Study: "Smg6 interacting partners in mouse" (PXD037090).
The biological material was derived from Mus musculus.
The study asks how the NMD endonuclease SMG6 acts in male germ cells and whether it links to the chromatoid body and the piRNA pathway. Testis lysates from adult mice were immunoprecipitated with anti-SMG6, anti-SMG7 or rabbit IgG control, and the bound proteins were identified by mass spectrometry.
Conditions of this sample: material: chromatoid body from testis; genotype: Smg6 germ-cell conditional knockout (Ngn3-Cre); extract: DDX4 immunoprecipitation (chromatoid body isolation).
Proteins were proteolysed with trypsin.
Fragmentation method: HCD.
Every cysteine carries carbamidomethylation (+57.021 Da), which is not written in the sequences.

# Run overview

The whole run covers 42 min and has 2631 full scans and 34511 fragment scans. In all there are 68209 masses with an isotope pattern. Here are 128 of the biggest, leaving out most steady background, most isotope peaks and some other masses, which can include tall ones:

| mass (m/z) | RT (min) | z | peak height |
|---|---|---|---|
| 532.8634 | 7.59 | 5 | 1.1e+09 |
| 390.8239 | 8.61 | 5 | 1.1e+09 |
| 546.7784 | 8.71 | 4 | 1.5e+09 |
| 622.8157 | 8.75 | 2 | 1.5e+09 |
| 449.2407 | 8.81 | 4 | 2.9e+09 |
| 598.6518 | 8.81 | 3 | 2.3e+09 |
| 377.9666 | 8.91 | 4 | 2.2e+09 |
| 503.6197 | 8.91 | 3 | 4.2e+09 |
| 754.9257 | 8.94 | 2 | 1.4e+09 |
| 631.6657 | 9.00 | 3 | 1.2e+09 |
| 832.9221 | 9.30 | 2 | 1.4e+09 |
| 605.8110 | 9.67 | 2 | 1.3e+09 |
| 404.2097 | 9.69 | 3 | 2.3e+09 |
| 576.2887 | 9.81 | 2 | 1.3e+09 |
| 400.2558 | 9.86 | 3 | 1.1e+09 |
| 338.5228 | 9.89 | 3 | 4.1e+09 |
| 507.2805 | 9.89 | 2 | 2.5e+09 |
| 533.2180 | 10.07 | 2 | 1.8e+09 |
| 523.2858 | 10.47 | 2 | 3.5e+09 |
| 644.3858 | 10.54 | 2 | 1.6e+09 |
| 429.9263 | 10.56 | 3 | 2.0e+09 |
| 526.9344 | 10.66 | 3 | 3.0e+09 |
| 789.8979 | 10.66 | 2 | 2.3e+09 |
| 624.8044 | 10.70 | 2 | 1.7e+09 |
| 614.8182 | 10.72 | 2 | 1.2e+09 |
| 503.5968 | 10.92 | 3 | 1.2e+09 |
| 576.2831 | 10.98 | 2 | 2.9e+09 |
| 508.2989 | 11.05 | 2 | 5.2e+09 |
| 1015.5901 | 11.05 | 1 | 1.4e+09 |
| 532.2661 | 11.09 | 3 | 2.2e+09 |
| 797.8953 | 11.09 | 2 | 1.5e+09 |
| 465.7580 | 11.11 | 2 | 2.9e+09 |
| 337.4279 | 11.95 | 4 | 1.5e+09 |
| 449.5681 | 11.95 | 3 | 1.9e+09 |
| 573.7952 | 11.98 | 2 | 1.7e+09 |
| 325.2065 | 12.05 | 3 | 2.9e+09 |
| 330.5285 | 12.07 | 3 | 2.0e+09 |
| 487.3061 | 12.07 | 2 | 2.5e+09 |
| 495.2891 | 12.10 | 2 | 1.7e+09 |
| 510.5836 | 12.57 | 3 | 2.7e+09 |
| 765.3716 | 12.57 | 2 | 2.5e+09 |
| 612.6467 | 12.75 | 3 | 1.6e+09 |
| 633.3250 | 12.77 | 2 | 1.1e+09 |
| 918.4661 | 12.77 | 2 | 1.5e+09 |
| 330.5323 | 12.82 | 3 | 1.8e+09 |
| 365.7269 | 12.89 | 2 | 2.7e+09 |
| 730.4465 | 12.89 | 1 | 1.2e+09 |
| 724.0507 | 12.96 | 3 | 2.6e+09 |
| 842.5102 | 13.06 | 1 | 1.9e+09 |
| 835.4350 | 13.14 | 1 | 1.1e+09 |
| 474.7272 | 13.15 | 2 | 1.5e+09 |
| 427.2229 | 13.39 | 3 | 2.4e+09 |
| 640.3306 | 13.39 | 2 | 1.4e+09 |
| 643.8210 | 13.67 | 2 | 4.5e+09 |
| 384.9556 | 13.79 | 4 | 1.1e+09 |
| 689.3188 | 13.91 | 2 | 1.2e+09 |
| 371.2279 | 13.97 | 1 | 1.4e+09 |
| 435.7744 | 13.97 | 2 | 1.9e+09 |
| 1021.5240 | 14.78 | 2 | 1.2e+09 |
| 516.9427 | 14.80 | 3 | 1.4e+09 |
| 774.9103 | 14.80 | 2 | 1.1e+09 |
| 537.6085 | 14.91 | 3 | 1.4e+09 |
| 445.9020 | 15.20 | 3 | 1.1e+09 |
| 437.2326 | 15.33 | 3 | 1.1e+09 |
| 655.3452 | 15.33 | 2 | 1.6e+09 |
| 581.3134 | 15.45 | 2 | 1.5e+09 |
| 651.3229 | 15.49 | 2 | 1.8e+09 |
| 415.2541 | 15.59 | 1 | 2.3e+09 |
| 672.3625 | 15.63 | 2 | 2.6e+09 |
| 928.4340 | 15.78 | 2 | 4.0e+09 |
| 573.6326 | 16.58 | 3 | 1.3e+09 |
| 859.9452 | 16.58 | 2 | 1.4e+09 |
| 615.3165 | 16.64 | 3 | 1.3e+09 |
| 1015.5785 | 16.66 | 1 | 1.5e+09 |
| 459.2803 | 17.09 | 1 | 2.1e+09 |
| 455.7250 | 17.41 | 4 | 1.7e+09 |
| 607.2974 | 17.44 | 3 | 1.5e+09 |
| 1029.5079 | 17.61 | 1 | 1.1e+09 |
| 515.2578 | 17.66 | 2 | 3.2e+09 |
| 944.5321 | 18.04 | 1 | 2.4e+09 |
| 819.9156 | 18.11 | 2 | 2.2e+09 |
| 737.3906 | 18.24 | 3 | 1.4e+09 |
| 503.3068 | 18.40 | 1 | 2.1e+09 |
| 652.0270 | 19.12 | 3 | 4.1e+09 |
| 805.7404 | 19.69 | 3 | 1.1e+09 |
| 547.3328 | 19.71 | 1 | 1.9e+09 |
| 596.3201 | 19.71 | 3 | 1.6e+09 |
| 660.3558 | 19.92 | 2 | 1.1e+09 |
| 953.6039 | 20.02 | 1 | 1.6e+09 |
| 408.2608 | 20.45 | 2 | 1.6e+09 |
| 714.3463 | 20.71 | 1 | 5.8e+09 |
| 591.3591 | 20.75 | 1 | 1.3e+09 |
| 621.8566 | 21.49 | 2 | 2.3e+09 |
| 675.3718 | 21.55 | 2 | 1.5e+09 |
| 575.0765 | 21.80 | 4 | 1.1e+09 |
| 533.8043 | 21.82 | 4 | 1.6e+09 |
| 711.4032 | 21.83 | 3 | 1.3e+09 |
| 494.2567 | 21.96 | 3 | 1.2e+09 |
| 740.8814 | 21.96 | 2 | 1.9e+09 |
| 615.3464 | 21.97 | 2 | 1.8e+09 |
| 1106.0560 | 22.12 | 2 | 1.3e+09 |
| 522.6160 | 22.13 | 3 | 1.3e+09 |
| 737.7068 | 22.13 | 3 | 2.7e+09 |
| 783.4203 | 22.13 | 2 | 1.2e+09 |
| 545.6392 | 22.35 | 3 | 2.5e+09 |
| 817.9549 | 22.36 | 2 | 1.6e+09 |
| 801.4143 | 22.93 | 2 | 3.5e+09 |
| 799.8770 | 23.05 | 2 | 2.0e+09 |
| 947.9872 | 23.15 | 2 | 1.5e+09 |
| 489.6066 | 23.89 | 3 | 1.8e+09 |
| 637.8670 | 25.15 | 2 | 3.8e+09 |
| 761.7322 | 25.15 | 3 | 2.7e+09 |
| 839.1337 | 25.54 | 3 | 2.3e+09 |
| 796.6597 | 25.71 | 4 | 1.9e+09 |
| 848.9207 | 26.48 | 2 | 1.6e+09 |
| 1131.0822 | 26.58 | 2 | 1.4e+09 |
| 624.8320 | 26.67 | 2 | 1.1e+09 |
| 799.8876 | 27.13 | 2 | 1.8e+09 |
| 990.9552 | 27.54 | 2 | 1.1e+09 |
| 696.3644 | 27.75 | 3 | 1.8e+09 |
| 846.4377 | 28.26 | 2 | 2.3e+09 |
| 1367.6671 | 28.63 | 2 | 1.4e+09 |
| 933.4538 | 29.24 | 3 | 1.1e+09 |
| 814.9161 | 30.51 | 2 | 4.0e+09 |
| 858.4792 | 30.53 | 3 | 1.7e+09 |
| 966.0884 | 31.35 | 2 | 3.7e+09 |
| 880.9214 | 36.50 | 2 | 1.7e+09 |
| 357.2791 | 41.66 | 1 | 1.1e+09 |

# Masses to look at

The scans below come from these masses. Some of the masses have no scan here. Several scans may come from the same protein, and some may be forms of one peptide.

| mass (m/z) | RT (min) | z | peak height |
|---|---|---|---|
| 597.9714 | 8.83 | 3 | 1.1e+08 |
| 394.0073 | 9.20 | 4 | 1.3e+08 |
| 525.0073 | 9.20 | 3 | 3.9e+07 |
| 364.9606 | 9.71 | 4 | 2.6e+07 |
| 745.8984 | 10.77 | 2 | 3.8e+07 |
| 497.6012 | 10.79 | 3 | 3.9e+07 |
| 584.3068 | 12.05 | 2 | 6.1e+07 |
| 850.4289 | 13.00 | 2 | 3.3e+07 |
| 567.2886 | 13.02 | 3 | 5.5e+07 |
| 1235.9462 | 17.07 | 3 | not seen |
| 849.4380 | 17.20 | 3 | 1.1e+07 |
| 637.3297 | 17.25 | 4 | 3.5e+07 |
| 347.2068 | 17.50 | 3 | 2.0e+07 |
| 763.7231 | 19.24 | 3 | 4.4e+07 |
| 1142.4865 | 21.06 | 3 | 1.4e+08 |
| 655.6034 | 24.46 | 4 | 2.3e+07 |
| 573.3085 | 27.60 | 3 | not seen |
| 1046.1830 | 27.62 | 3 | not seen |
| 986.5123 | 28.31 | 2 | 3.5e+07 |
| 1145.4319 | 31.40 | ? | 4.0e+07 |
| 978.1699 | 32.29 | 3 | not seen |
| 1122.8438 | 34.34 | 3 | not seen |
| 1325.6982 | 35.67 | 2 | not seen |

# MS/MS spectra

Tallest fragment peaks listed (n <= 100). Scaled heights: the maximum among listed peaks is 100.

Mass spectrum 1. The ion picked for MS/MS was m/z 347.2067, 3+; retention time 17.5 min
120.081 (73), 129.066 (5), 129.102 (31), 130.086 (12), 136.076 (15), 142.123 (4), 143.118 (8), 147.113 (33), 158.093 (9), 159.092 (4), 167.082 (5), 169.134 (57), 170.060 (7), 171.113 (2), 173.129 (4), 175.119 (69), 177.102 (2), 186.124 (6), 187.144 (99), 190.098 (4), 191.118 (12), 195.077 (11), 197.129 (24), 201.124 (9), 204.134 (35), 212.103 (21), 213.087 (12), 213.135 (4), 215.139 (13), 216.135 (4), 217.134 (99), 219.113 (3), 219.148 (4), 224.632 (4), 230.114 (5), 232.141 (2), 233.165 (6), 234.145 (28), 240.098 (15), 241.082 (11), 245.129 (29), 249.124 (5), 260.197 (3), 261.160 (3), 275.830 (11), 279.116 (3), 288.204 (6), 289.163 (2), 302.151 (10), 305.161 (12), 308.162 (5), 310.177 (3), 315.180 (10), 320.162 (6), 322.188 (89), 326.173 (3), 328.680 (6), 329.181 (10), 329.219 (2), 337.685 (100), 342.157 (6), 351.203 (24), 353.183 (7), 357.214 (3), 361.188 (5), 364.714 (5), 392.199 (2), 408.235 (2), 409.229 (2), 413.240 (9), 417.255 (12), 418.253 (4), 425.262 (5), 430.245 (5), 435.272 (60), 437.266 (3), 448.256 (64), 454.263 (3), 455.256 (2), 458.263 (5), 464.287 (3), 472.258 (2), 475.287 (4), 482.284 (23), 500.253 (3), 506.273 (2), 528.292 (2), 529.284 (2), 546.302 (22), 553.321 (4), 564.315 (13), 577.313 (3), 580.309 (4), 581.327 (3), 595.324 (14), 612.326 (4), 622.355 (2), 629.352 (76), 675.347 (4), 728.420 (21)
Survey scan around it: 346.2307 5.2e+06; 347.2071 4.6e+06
Proposed peptide: TLPVFGHIR
Match confidence: 99%
Labelled peaks: 120.08 -> imm. F; 158.09 -> y1-NH3; 175.12 -> y1; 187.14 -> a2; 197.13 -> b2-H2O; 213.14 -> y3^2; 215.14 -> b2; 275.83 -> y7^3; 288.20 -> y2; 315.18 -> y5^2; 342.16 -> internal-FGH; 364.71 -> y6^2; 408.24 -> y3-NH3; 413.24 -> y7^2; 425.26 -> y3; 482.28 -> y4; 612.33 -> y5-NH3; 629.35 -> y5; 728.42 -> y6

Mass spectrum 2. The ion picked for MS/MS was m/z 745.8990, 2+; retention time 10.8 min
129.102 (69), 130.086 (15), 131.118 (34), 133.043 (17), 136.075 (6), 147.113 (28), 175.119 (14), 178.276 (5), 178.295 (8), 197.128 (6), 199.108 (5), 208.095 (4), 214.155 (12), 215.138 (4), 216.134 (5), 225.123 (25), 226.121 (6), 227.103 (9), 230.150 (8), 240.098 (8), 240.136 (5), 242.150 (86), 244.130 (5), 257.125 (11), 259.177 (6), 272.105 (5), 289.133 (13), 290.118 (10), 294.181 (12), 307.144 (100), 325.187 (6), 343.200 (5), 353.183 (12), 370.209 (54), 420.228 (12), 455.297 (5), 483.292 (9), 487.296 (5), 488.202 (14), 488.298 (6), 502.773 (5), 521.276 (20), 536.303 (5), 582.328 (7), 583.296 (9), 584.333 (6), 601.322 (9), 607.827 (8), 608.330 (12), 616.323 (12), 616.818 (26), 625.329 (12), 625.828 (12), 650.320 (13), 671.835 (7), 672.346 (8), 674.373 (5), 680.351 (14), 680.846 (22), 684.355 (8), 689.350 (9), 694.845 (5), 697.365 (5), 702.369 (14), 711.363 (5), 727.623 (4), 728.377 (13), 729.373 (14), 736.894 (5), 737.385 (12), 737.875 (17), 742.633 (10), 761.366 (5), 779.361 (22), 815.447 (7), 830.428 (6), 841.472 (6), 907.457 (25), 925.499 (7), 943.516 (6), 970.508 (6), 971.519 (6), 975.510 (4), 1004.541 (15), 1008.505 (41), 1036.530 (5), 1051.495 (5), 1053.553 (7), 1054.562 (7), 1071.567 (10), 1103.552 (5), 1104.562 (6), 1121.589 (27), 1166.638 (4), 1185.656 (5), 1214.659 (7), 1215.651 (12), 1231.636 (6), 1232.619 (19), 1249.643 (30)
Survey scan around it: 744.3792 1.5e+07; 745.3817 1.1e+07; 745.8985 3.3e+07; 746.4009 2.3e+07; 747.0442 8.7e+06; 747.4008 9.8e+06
Proposed peptide: LQQLTKEETICK
Match confidence: 99%
Labelled peaks: 129.10 -> y1-H2O; 130.09 -> y1-NH3; 133.04 -> imm. C(cam); 147.11 -> y1; 197.13 -> internal-LT-H2O; 214.16 -> a2; 215.14 -> internal-LT; 225.12 -> b2-NH3; 230.15 -> internal-TK; 242.15 -> b2; 257.13 -> internal-QQ; 289.13 -> y2-H2O; 290.12 -> y2-NH3; 307.14 -> y2; 325.19 -> internal-QLT-H2O; 343.20 -> internal-QLT; 353.18 -> b3-NH3; 370.21 -> b3; 420.23 -> y3; 455.30 -> a4; 483.29 -> b4; 521.28 -> y4; 616.32 -> y10-H2O^2; 616.82 -> y10-NH3^2; 625.33 -> y10^2; 625.83 -> y10^2 13C; 650.32 -> y5; 680.35 -> y11-H2O^2; 680.85 -> y11-NH3^2; 689.35 -> y11^2; 736.89 -> prec-H2O^2; 737.39 -> prec-NH3^2; 779.36 -> y6; 841.47 -> b7; 907.46 -> y7; 1008.51 -> y8; 1053.55 -> b9-H2O; 1054.56 -> b9-H2O 13C; 1071.57 -> b9; 1104.56 -> y9-NH3; 1121.59 -> y9; 1166.64 -> b10-H2O; 1231.64 -> y10-H2O; 1232.62 -> y10-NH3; 1249.64 -> y10

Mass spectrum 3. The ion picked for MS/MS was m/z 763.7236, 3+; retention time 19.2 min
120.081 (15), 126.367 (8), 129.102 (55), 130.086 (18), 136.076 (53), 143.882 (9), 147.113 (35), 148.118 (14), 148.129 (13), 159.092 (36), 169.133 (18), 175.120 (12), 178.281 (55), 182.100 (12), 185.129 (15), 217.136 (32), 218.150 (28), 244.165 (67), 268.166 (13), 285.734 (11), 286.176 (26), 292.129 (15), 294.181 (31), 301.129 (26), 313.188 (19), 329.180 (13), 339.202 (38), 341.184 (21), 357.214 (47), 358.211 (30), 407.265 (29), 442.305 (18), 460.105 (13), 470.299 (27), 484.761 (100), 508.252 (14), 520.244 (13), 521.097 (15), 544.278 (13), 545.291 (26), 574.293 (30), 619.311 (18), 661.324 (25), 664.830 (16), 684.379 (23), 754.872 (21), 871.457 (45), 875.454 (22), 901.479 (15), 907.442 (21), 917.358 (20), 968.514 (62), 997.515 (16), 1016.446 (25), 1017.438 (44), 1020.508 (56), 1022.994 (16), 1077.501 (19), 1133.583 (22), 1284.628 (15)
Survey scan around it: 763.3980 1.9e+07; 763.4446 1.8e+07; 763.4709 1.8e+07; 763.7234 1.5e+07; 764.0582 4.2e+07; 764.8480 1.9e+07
Proposed peptide: IMPEEHAVLVSDPPLSPTSNR
Match confidence: 90%
Labelled peaks: 175.12 -> y1; 217.14 -> a2; 484.76 -> y9^2; 574.29 -> y5; 661.32 -> y6; 871.46 -> y8; 907.44 -> b8; 968.51 -> y9; 1020.51 -> b9

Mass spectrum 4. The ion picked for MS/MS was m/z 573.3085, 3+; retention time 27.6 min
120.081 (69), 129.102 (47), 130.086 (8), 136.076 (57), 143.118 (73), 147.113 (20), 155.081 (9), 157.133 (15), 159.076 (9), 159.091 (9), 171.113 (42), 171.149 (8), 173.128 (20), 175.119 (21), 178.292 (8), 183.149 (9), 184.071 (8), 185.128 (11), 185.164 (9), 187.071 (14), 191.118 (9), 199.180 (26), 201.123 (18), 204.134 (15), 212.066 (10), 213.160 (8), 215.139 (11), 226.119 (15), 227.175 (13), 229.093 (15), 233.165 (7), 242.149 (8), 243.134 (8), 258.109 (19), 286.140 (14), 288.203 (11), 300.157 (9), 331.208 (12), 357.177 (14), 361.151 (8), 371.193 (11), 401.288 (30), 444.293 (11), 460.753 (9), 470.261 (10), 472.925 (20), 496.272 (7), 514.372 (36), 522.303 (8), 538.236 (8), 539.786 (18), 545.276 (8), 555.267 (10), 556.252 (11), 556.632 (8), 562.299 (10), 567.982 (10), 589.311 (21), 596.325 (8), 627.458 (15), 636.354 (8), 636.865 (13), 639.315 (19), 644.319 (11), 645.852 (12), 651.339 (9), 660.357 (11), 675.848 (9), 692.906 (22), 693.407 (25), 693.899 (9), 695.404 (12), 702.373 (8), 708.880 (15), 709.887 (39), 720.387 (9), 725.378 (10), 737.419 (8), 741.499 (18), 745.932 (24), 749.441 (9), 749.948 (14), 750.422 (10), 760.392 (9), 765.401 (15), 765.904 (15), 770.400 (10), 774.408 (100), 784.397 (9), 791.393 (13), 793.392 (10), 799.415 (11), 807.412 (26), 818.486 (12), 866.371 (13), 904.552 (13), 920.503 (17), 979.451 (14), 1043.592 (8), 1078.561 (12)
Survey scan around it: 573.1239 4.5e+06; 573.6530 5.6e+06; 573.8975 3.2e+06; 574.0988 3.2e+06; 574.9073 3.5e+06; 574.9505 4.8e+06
Proposed peptide: AVEGAIAERIDEFIGK
Match confidence: 90%
Labelled peaks: 120.08 -> imm. F; 129.10 -> y1-H2O; 130.09 -> y1-NH3; 143.12 -> a2; 147.11 -> y1; 171.11 -> b2; 204.13 -> y2; 242.15 -> internal-GAI; 258.11 -> internal-EGA; 286.14 -> internal-VEG; 300.16 -> b3; 357.18 -> b4; 371.19 -> internal-EGAI; 545.28 -> y9-NH3^2; 589.31 -> y10^2; 645.85 -> y11^2; 709.89 -> y13^2; 765.40 -> y14-H2O^2; 765.90 -> y14-NH3^2; 774.41 -> y14^2

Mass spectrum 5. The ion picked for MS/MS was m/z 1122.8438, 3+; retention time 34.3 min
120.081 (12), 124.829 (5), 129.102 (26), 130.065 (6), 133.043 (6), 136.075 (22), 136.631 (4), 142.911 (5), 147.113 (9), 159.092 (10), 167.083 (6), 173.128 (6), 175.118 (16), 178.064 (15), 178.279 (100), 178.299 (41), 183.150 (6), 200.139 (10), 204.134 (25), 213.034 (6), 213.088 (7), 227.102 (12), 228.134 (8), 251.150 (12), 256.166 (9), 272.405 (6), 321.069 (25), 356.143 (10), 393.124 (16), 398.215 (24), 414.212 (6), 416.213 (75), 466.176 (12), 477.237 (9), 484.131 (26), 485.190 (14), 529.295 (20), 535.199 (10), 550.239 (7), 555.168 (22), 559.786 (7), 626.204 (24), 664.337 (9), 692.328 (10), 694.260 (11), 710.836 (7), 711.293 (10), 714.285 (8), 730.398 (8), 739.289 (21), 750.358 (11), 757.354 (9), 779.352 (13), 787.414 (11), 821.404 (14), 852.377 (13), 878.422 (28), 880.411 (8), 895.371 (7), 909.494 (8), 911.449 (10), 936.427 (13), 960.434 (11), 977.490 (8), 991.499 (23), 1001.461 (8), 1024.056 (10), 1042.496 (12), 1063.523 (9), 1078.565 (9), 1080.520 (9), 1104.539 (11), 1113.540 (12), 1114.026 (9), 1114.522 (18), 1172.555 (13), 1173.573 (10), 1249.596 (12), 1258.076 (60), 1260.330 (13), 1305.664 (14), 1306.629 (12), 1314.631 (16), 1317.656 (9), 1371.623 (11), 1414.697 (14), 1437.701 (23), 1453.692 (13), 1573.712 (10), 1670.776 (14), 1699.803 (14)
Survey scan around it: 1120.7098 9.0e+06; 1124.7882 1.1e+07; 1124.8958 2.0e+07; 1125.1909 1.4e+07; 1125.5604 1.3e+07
Proposed peptide: CCYAALLPEEEMSLGLDELHVDYELPDGK
Match confidence: 99%
Labelled peaks: 129.10 -> y1-H2O; 133.04 -> a1; 136.08 -> imm. Y; 147.11 -> y1; 204.13 -> y2; 256.17 -> internal-AAL; 321.07 -> b2; 356.14 -> internal-PEE; 416.21 -> y4; 466.18 -> internal-CYAA; 484.13 -> b3; 485.19 -> internal-PEEE; 529.30 -> y5; 555.17 -> b4; 626.20 -> b5; 711.29 -> a6; 739.29 -> b6; 821.40 -> y7; 852.38 -> b7; 936.43 -> y8; 1080.52 -> y19^2; 1172.56 -> y10; 1258.08 -> y22^2; 1314.63 -> y23^2; 1414.70 -> y12; 1699.80 -> y15

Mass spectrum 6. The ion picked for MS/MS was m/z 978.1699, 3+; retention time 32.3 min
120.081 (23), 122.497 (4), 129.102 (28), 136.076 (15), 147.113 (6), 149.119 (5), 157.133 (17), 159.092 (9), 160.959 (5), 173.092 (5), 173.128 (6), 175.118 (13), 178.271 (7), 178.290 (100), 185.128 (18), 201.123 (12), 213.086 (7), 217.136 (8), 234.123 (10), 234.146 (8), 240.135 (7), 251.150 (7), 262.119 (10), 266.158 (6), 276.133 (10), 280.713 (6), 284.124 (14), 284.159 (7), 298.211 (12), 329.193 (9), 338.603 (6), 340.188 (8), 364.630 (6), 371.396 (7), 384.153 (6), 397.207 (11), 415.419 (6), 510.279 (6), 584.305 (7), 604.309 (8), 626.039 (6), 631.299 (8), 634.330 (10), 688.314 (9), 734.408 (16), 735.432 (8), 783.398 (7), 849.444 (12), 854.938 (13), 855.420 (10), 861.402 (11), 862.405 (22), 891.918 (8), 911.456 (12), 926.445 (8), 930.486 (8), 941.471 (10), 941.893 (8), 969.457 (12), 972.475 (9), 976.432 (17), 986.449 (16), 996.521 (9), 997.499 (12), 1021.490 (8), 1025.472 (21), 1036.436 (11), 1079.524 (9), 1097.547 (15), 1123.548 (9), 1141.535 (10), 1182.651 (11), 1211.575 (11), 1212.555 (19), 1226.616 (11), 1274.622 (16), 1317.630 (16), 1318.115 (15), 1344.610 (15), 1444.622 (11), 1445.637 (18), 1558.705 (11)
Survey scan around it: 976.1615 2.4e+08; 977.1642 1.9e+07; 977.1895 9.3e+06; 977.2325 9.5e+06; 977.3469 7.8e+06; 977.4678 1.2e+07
Proposed peptide: ALLSPDGVHKPFDLSEQTFDFLGEIR isolated at M+1
Match confidence: 85%
Labelled peaks: 120.08 -> imm. F; 157.13 -> a2; 175.12 -> y1; 185.13 -> b2; 298.21 -> b3; 604.31 -> y10-H2O^2; 734.41 -> y6; 849.44 -> y7; 996.52 -> y8; 1097.55 -> y9; 1317.63 -> y23^2

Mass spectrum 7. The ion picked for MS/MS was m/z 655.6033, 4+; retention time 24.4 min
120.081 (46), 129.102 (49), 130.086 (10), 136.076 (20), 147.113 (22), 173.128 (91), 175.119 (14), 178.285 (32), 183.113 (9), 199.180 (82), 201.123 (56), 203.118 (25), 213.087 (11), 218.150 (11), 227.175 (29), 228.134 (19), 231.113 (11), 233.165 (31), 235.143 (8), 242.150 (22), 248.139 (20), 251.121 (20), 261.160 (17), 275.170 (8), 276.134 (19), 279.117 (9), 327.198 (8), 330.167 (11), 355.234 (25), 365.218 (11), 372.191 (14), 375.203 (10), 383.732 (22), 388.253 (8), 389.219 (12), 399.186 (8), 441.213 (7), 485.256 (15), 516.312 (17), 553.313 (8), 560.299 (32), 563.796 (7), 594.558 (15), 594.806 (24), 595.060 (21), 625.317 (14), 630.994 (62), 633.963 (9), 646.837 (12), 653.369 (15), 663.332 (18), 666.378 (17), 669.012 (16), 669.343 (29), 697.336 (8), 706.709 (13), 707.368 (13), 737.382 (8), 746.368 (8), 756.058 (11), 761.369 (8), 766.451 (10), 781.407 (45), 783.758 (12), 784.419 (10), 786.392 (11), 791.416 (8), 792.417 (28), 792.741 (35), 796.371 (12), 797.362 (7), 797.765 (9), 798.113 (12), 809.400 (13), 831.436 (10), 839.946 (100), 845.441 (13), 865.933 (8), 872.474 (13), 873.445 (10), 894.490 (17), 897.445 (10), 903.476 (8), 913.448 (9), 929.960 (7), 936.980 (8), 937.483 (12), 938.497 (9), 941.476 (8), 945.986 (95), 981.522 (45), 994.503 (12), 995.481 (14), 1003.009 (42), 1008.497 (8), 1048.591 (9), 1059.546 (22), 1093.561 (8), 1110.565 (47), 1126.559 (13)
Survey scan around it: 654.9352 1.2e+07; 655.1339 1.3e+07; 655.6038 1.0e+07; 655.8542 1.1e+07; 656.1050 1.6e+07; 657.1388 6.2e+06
Proposed peptide: LLQFLNPDPLRADGTSDLHQLQK
Match confidence: 99%
Labelled peaks: 120.08 -> imm. F; 129.10 -> y1-H2O; 130.09 -> y1-NH3; 147.11 -> y1; 199.18 -> a2; 227.18 -> b2; 275.17 -> y2; 355.23 -> b3; 375.20 -> internal-FLN; 383.73 -> y6^2; 388.25 -> y3; 389.22 -> internal-LQF; 516.31 -> y4; 560.30 -> y15^3; 563.80 -> y10^2; 630.99 -> y17^3; 653.37 -> y5; 669.01 -> y18^3; 669.34 -> y18^3 13C; 706.71 -> y19^3; 766.45 -> y6; 791.42 -> y14^2; 831.44 -> y15-NH3^2; 839.95 -> y15^2; 936.98 -> y17-H2O^2; 937.48 -> y17-NH3^2; 945.99 -> y17^2; 994.50 -> y18-NH3^2; 1003.01 -> y18^2; 1059.55 -> y19^2

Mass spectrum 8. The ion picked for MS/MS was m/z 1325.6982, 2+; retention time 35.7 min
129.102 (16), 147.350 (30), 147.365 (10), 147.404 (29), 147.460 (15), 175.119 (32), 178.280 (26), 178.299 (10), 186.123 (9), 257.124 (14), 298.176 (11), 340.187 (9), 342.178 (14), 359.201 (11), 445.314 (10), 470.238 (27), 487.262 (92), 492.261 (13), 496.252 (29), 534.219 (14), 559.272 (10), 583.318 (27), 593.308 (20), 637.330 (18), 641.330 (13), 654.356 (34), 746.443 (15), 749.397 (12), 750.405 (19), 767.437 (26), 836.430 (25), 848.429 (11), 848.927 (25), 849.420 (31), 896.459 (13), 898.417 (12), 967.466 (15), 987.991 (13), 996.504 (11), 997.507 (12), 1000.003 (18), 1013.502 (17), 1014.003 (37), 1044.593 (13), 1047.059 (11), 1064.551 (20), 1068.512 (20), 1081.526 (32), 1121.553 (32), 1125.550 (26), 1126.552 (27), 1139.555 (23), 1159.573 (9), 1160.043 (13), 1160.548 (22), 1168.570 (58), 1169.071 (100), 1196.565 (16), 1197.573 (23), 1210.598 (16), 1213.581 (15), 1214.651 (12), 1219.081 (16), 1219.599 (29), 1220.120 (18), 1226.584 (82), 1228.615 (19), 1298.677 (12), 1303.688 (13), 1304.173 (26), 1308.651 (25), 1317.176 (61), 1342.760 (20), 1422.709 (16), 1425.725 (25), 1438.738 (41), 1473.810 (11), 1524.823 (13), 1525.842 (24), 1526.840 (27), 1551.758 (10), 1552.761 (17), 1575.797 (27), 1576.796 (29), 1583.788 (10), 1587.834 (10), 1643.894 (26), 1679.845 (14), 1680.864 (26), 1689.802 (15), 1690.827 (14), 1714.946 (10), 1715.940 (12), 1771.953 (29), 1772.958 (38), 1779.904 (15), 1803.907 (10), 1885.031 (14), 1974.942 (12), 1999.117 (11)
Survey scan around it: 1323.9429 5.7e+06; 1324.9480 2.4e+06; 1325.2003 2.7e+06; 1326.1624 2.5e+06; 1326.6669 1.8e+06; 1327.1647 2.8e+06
Proposed peptide: ALTTGDISLVKELLDSGINVDSSFR
Match confidence: 90%
Labelled peaks: 175.12 -> y1; 496.25 -> y4; 559.27 -> b6; 654.36 -> b7-H2O; 1081.53 -> y10; 1196.57 -> y11; 1197.57 -> y11 13C; 1317.18 -> prec-NH3^2; 1422.71 -> y13; 1551.76 -> y14; 1552.76 -> y14 13C; 1679.85 -> y15
Further peaks fit a co-eluting peptide: LVALLDTLDRWIDETPPVDQPSR (2+), giving 359.20 -> y3; 487.26 -> y4; 996.50 -> y9; 1125.55 -> y10

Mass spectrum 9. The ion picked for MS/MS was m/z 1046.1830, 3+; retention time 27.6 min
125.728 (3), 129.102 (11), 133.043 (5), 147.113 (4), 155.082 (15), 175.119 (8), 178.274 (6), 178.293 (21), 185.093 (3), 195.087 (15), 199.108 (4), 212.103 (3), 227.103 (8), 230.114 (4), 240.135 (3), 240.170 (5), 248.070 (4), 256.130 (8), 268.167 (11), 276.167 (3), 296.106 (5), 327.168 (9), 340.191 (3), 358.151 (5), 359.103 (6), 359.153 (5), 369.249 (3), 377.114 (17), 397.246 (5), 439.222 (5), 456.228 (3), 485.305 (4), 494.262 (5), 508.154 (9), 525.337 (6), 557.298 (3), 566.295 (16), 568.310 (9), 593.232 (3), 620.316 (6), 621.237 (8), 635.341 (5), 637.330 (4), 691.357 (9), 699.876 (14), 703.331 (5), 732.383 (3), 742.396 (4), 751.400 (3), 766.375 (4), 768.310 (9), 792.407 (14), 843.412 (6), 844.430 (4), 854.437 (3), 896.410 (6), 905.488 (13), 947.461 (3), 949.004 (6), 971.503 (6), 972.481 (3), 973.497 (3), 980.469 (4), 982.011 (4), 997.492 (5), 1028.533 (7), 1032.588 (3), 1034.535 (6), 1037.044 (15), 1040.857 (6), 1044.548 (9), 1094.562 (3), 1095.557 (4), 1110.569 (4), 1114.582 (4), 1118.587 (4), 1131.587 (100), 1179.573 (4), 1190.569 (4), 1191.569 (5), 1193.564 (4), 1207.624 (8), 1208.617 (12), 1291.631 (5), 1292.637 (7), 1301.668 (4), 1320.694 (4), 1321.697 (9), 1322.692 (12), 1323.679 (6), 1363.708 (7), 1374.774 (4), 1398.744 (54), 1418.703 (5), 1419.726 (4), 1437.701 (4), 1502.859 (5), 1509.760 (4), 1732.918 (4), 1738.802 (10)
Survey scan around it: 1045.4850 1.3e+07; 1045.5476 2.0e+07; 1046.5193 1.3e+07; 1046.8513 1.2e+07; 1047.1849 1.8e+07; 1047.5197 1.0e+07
Proposed peptide: CSEMLFKPSLVGCTQPGLPELTATCLAR
Match confidence: 99%
Labelled peaks: 133.04 -> a1; 155.08 -> internal-PG; 175.12 -> y1; 185.09 -> internal-PS; 199.11 -> internal-PE-CO; 212.10 -> internal-TQ-H2O; 227.10 -> internal-PE; 230.11 -> internal-TQ; 248.07 -> b2; 268.17 -> internal-PGL; 327.17 -> internal-TQP; 359.10 -> b3-H2O; 377.11 -> b3; 397.25 -> internal-PSLV; 494.26 -> internal-PGLPE; 508.15 -> b4; 557.30 -> y10-H2O^2; 566.30 -> y10^2; 620.32 -> y5; 621.24 -> b5; 691.36 -> y6; 699.88 -> y13^2; 768.31 -> b6; 792.41 -> y7; 896.41 -> b7; 905.49 -> y8; 972.48 -> y18^2; 1034.54 -> y9; 1131.59 -> y10; 1193.56 -> b10; 1292.64 -> b11; 1398.74 -> y13; 1509.76 -> y14-NH3; 1738.80 -> b15

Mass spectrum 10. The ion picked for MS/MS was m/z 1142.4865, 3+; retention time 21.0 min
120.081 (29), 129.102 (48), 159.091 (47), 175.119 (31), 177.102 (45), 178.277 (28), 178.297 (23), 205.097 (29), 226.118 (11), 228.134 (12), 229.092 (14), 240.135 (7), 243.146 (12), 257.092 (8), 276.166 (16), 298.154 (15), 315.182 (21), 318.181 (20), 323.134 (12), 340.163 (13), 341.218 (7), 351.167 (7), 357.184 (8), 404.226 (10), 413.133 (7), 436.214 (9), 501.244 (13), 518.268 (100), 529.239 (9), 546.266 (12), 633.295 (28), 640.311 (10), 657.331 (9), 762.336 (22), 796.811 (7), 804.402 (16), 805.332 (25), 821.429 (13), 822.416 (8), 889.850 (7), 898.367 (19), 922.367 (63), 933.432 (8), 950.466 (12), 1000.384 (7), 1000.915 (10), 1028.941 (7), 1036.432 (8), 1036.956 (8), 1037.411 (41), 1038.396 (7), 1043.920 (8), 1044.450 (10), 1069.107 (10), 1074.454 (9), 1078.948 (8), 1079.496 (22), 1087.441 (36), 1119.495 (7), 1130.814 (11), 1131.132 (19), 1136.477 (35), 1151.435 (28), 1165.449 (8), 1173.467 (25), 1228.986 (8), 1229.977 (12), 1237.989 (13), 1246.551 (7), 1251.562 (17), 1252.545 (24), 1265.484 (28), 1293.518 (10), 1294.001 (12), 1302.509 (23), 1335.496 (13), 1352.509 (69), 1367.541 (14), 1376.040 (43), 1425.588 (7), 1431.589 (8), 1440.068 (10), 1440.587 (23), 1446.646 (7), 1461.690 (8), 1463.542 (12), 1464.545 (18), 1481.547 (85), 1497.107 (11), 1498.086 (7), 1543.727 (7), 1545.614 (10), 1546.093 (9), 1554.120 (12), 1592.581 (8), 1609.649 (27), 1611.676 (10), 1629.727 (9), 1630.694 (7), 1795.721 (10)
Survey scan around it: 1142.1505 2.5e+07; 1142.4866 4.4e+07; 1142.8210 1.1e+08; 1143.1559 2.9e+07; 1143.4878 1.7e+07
Proposed peptide: unidentified
Several fragments fit a peptide of similar m/z: GFLNNKFEEGDSSGFWKESNNDCEDNQTR (3+), giving 175.12 -> y1; 205.10 -> b2; 276.17 -> y2; 318.18 -> b3; 404.23 -> y3; 518.27 -> y4; 546.27 -> b5; 633.30 -> y5; 762.34 -> y6; 821.43 -> b7; 922.37 -> y7; 1151.44 -> y9; 1251.56 -> b11; 1265.48 -> y10; 1352.51 -> y11; 1481.55 -> y12; 1609.65 -> y13; 1629.73 -> b15; 1795.72 -> y14

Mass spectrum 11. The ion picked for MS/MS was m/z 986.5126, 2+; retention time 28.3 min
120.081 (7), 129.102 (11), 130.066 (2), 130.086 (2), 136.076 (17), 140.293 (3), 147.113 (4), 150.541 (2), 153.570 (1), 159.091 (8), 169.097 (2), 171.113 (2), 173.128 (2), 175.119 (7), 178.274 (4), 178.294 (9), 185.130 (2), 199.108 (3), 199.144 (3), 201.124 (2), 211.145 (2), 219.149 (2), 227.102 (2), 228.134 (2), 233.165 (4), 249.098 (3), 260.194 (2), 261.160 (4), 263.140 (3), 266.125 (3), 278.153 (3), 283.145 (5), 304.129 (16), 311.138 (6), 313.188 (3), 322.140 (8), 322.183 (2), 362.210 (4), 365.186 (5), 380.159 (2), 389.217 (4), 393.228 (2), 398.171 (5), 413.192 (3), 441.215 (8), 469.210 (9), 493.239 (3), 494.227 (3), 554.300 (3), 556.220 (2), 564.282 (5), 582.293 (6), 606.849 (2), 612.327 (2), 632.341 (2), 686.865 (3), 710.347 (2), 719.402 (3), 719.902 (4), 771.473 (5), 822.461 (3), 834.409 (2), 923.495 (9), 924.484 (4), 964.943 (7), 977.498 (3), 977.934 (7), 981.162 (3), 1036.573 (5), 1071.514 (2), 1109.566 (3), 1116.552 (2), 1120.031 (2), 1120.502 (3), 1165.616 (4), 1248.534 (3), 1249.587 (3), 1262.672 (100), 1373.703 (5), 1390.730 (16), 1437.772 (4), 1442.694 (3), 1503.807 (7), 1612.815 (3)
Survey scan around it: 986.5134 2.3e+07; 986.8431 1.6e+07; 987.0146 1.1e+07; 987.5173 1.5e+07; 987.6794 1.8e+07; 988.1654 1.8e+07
Proposed peptide: ASYFLQPELTTSQLAFR
Match confidence: 99%
Labelled peaks: 120.08 -> imm. F; 136.08 -> imm. Y; 175.12 -> y1; 185.13 -> internal-LA; 199.11 -> internal-PE-CO; 227.10 -> internal-PE; 233.17 -> internal-FL-CO; 261.16 -> internal-FL; 283.15 -> internal-YF-CO; 304.13 -> b3-H2O; 311.14 -> internal-YF; 313.19 -> internal-QLA; 322.14 -> b3; 322.18 -> y2; 380.16 -> internal-SYF-H2O; 389.22 -> internal-FLQ; 393.23 -> y3; 398.17 -> internal-SYF; 441.22 -> a4; 469.21 -> b4; 554.30 -> a5; 564.28 -> b5-H2O; 582.29 -> b5; 686.87 -> y12-H2O^2; 710.35 -> b6; 822.46 -> y7; 923.50 -> y8; 977.50 -> prec-H2O^2; 1036.57 -> y9; 1165.62 -> y10; 1262.67 -> y11; 1373.70 -> y12-NH3; 1390.73 -> y12; 1503.81 -> y13

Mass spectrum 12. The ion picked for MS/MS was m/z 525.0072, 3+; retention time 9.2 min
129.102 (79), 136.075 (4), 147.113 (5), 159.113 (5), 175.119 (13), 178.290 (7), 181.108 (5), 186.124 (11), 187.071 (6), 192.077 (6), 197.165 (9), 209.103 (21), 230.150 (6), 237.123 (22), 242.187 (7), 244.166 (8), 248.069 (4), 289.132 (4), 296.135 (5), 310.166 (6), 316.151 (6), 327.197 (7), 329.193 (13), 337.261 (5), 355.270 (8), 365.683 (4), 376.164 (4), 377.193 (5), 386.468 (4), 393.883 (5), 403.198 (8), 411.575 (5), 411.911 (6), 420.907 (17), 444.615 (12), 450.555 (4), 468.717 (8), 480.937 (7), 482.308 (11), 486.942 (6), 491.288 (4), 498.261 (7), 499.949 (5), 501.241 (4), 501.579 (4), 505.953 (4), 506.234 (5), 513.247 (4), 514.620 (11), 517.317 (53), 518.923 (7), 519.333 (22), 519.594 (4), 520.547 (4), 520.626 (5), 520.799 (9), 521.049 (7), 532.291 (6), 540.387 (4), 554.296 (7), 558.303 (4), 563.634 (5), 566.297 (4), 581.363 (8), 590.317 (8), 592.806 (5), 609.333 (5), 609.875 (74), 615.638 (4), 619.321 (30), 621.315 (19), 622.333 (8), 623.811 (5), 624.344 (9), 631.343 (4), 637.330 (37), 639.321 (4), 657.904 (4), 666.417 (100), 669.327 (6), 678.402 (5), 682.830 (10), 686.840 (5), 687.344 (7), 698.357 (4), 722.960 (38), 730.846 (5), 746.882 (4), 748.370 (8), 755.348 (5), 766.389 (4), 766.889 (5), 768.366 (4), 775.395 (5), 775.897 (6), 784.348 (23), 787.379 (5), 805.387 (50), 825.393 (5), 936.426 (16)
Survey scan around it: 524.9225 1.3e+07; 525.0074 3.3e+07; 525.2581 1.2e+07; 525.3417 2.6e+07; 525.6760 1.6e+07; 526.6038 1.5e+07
Proposed peptide: KLIGKPLQPARPVR
Match confidence: 99%
Labelled peaks: 175.12 -> y1; 186.12 -> y3^2; 242.19 -> b2; 337.26 -> b3-H2O; 355.27 -> b3; 444.62 -> y12^3; 482.31 -> y13^3; 517.32 -> y9^2; 519.33 -> prec-NH3^3; 540.39 -> b5; 581.36 -> y10^2; 609.88 -> y11^2; 657.90 -> y12-NH3^2; 666.42 -> y12^2; 678.40 -> y6-NH3; 722.96 -> y13^2
Further peaks fit a co-eluting peptide: AHSVEIMGESCKPK (3+), giving 147.11 -> y1; 209.10 -> b2; 244.17 -> y2; 296.14 -> b3; 532.29 -> y4; 619.32 -> y5; 637.33 -> b6; 748.37 -> y6; 768.37 -> b7; 805.39 -> y7; 825.39 -> b8; 936.43 -> y8

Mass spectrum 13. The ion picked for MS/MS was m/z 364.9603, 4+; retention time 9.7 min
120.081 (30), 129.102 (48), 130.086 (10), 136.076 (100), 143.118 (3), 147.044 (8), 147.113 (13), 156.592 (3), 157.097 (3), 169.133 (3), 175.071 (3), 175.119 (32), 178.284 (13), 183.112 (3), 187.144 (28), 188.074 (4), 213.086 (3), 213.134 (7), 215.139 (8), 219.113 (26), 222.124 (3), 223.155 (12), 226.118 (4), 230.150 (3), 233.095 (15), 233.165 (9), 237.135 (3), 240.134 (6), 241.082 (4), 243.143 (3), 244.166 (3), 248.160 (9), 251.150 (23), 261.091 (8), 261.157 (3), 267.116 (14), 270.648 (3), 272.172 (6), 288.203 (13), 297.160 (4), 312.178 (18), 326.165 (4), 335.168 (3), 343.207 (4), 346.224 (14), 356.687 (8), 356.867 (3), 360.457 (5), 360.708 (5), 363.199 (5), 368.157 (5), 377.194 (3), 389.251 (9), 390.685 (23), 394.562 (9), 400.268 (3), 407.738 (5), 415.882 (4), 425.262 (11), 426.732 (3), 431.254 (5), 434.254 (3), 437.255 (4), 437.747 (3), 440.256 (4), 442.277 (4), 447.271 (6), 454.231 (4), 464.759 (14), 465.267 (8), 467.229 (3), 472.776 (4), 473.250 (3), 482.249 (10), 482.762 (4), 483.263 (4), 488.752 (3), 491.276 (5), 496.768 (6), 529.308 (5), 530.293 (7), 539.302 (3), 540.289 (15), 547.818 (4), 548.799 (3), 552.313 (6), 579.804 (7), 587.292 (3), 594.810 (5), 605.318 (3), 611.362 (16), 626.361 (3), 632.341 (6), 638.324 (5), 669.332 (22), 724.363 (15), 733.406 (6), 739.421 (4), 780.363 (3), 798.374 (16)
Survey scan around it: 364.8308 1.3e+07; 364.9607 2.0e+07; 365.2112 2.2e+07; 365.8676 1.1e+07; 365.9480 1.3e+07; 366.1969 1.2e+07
Proposed peptide: HLLTMKKDELTK
Match confidence: 99%
Labelled peaks: 129.10 -> y1-H2O; 130.09 -> y1-NH3; 147.11 -> y1; 223.16 -> a2; 230.15 -> y2-H2O; 237.14 -> y4-NH3^2; 248.16 -> y2; 251.15 -> b2; 346.22 -> b3-H2O; 360.46 -> prec-H2O^4; 360.71 -> prec-NH3^4; 431.25 -> y7^2; 447.27 -> b4-H2O; 496.77 -> y8^2; 540.29 -> b9-NH3^2; 548.80 -> b9^2; 587.29 -> y5-H2O; 605.32 -> y5; 733.41 -> y6
Further peaks fit a co-eluting peptide: TEHVPSGPLR (3+), giving 175.12 -> y1; 288.20 -> y2; 368.16 -> b3; 442.28 -> y4; 529.31 -> y5; 626.36 -> y6

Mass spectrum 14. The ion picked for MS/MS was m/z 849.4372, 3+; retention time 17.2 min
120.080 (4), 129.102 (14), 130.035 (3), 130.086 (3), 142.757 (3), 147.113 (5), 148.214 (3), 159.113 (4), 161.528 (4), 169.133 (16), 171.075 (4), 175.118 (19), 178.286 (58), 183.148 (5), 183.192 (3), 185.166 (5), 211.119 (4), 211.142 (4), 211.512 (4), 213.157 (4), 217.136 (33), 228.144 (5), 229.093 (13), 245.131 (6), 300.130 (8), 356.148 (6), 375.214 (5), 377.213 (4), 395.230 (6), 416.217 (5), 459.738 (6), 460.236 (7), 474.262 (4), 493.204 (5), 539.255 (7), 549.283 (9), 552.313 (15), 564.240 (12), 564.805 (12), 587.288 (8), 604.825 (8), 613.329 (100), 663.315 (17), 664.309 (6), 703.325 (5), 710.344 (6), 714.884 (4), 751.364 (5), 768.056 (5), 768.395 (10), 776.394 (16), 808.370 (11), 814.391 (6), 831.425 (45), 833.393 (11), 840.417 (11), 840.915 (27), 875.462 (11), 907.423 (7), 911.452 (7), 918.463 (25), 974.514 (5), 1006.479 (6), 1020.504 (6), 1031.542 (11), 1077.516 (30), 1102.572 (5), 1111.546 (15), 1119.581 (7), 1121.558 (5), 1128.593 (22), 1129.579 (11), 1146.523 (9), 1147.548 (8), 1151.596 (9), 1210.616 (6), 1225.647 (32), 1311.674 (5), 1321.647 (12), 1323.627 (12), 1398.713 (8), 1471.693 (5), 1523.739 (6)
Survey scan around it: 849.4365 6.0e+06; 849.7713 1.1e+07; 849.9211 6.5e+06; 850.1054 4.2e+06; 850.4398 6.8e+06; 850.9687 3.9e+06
Compared with scan 3, the neutral mass is about 257.14 Da heavier. Recurring here: that scan's b8 and b9. Moved by the same mass, divided by the ion's charge: that scan's y5 to 831.43 (y7 here), y6 to 918.46 (y8 here), y8 to 1128.59 (y10 here), y9 to 1225.65 (y11 here), y9^2 to 613.33 (y11^2 here).
Proposed peptide: IMPEEHAVLVSDPPLSPTSNREK
Match confidence: 99%
Labelled peaks: 129.10 -> y1-H2O; 130.09 -> y1-NH3; 147.11 -> y1; 183.15 -> internal-PL-CO; 211.14 -> internal-PL; 217.14 -> a2; 245.13 -> b2; 395.23 -> internal-PPLS; 416.22 -> y7^2; 459.74 -> y8^2; 493.20 -> internal-PEEH; 564.24 -> internal-PEEHA; 564.81 -> y10^2; 604.83 -> y11-NH3^2; 613.33 -> y11^2; 768.06 -> y21^3; 768.40 -> y21^3 13C; 808.37 -> b7; 814.39 -> y7-NH3; 831.43 -> y7; 907.42 -> b8; 918.46 -> y8; 1020.50 -> b9; 1031.54 -> y9; 1119.58 -> b10; 1128.59 -> y10; 1151.60 -> y21^2; 1225.65 -> y11; 1321.65 -> b12

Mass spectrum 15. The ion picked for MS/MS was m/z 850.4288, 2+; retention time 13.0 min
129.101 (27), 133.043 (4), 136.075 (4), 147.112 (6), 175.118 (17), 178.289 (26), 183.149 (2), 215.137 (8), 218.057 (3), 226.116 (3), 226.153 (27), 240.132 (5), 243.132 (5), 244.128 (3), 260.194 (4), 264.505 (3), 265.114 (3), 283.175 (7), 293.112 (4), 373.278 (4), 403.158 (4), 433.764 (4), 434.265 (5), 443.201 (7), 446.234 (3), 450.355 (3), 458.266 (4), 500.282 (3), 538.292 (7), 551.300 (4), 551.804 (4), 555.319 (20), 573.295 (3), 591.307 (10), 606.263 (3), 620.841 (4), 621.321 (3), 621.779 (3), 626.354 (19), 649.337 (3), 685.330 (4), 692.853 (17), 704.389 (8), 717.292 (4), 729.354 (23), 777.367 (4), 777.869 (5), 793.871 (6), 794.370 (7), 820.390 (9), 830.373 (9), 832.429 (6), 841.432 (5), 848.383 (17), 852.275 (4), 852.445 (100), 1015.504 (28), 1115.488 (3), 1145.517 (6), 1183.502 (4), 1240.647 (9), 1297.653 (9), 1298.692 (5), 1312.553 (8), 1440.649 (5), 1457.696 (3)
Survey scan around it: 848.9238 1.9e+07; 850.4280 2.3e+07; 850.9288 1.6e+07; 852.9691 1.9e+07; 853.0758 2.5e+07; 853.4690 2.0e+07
Proposed peptide: IECGPKYPEAPPSVR
Match confidence: 99%
Labelled peaks: 133.04 -> imm. C(cam); 136.08 -> imm. Y; 175.12 -> y1; 215.14 -> a2; 218.06 -> internal-CG; 226.15 -> internal-PK; 243.13 -> b2; 283.18 -> internal-GPK; 403.16 -> b3; 443.20 -> internal-CGPK; 446.23 -> internal-GPKY; 458.27 -> y4; 538.29 -> y5-NH3; 555.32 -> y5; 620.84 -> y11^2; 621.78 -> b11^2; 626.35 -> y6; 649.34 -> y12^2; 685.33 -> b6; 729.35 -> y13^2; 793.87 -> y14^2; 794.37 -> y14^2 13C; 820.39 -> a7; 830.37 -> b7-H2O; 848.38 -> b7; 852.45 -> y8; 1015.50 -> y9; 1145.52 -> b10; 1240.65 -> y11; 1297.65 -> y12; 1440.65 -> y13-NH3; 1457.70 -> y13

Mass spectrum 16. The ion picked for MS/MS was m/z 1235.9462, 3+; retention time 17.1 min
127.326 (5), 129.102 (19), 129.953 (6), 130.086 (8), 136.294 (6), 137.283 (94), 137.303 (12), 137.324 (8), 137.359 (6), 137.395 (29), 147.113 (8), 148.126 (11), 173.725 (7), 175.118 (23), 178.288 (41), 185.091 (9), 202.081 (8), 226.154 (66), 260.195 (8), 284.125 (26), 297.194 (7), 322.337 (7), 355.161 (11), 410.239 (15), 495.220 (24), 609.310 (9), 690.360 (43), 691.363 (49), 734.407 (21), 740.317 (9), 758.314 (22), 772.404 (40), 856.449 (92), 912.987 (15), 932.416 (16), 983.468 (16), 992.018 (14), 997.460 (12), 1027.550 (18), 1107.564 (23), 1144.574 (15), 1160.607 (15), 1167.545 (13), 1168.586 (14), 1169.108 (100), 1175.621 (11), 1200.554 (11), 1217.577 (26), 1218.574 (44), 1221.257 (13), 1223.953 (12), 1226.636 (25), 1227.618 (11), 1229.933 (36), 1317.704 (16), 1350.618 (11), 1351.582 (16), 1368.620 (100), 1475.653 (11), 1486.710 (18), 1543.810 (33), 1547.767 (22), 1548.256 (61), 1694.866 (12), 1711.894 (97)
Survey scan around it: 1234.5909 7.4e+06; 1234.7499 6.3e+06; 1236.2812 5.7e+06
Proposed peptide: NSPSPKPMGTAQGDPGEAGTLPAPEAAGIRDTGSTQLK isolated at M+1
Match confidence: 90%
Labelled peaks: 129.10 -> y1-H2O; 130.09 -> y1-NH3; 147.11 -> y1; 185.09 -> internal-SP; 202.08 -> b2; 226.15 -> internal-PK; 260.20 -> y2; 284.13 -> internal-PGE; 355.16 -> internal-PGEA; 410.24 -> internal-PSPK; 690.36 -> b7-H2O; 691.36 -> b7-H2O 13C; 734.41 -> y7; 772.40 -> y15^2; 856.45 -> y17^2; 912.99 -> y18^2; 932.42 -> b20-NH3^2; 992.02 -> y20^2; 997.46 -> b10; 1027.55 -> y21^2; 1160.61 -> y24-NH3^2; 1168.59 -> y36^3; 1169.11 -> y24^2; 1175.62 -> y11; 1226.64 -> y25^2; 1229.93 -> prec-NH3^3; 1317.70 -> y13; 1350.62 -> b14-H2O; 1351.58 -> b14-NH3; 1368.62 -> b14; 1543.81 -> y15; 1547.77 -> y32^2; 1548.26 -> y32^2 13C; 1694.87 -> y17-NH3; 1711.89 -> y17

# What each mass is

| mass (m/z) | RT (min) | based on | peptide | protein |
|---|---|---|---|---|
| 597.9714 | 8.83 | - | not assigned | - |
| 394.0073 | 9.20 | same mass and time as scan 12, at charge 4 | KLIGKPLQPARPVR | Predicted gene 11837 (A0A9L6KDP1) |
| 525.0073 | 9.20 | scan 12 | KLIGKPLQPARPVR | Predicted gene 11837 (A0A9L6KDP1) |
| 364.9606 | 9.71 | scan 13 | HLLTMKKDELTK | Asz1 |
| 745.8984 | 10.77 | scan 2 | LQQLTKEETICK | Asz1 |
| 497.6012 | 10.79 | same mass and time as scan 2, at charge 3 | LQQLTKEETICK | Asz1 |
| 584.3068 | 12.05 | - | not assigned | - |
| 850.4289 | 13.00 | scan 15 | IECGPKYPEAPPSVR | Ube2v1 |
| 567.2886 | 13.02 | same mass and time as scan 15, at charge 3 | IECGPKYPEAPPSVR | Ube2v1 |
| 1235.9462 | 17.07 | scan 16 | NSPSPKPMGTAQGDPGEAGTLPAPEAAGIRDTGSTQLK isolated at M+1 | Actl7b |
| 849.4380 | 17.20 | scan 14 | IMPEEHAVLVSDPPLSPTSNREK | Actl7b |
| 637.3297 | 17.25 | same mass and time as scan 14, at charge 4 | IMPEEHAVLVSDPPLSPTSNREK | Actl7b |
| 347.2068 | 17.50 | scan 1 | TLPVFGHIR | Tdrd12 |
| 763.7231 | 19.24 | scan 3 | IMPEEHAVLVSDPPLSPTSNR | Actl7b |
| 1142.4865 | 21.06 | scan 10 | not assigned | - |
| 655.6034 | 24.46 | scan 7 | LLQFLNPDPLRADGTSDLHQLQK | Tdrd12 |
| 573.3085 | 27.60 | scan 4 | AVEGAIAERIDEFIGK | Zpr1 |
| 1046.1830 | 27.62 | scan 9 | CSEMLFKPSLVGCTQPGLPELTATCLAR | Actl7b |
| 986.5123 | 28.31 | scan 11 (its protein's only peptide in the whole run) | ASYFLQPELTTSQLAFR | Nphp1 (rests on one peptide) |
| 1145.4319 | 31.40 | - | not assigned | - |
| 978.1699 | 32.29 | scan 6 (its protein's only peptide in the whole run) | ALLSPDGVHKPFDLSEQTFDFLGEIR isolated at M+1 | Nphp1 (rests on one peptide) |
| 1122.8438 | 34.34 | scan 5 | CCYAALLPEEEMSLGLDELHVDYELPDGK | Actl7b |
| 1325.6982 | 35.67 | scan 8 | ALTTGDISLVKELLDSGINVDSSFR | Asz1 |

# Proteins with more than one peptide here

- Scans 1 and 7: 2 peptides of Putative ATP-dependent RNA helicase TDRD12 (Tdrd12, Q9CWU0). These scans cover residues 343-365 and 785-793 of its 1215 residues.
- Scans 2, 8 and 13: 3 peptides of Ankyrin repeat, SAM and basic leucine zipper domain-containing protein 1 (Asz1, Q8VD46). These scans cover residues 53-77, 245-256 and 304-315 of its 475 residues.
- Scans 3, 5, 9, 14 and 16: 5 peptides of Actin-like protein 7B (Actl7b, Q9QY83). These scans cover residues 5-42, 143-165, 262-290 and 301-328 of its 418 residues.
- Scans 6 and 11: 2 peptides of Nephrocystin-1 (Nphp1, Q9QY53). These scans cover residues 302-318 and 658-683 of its 687 residues.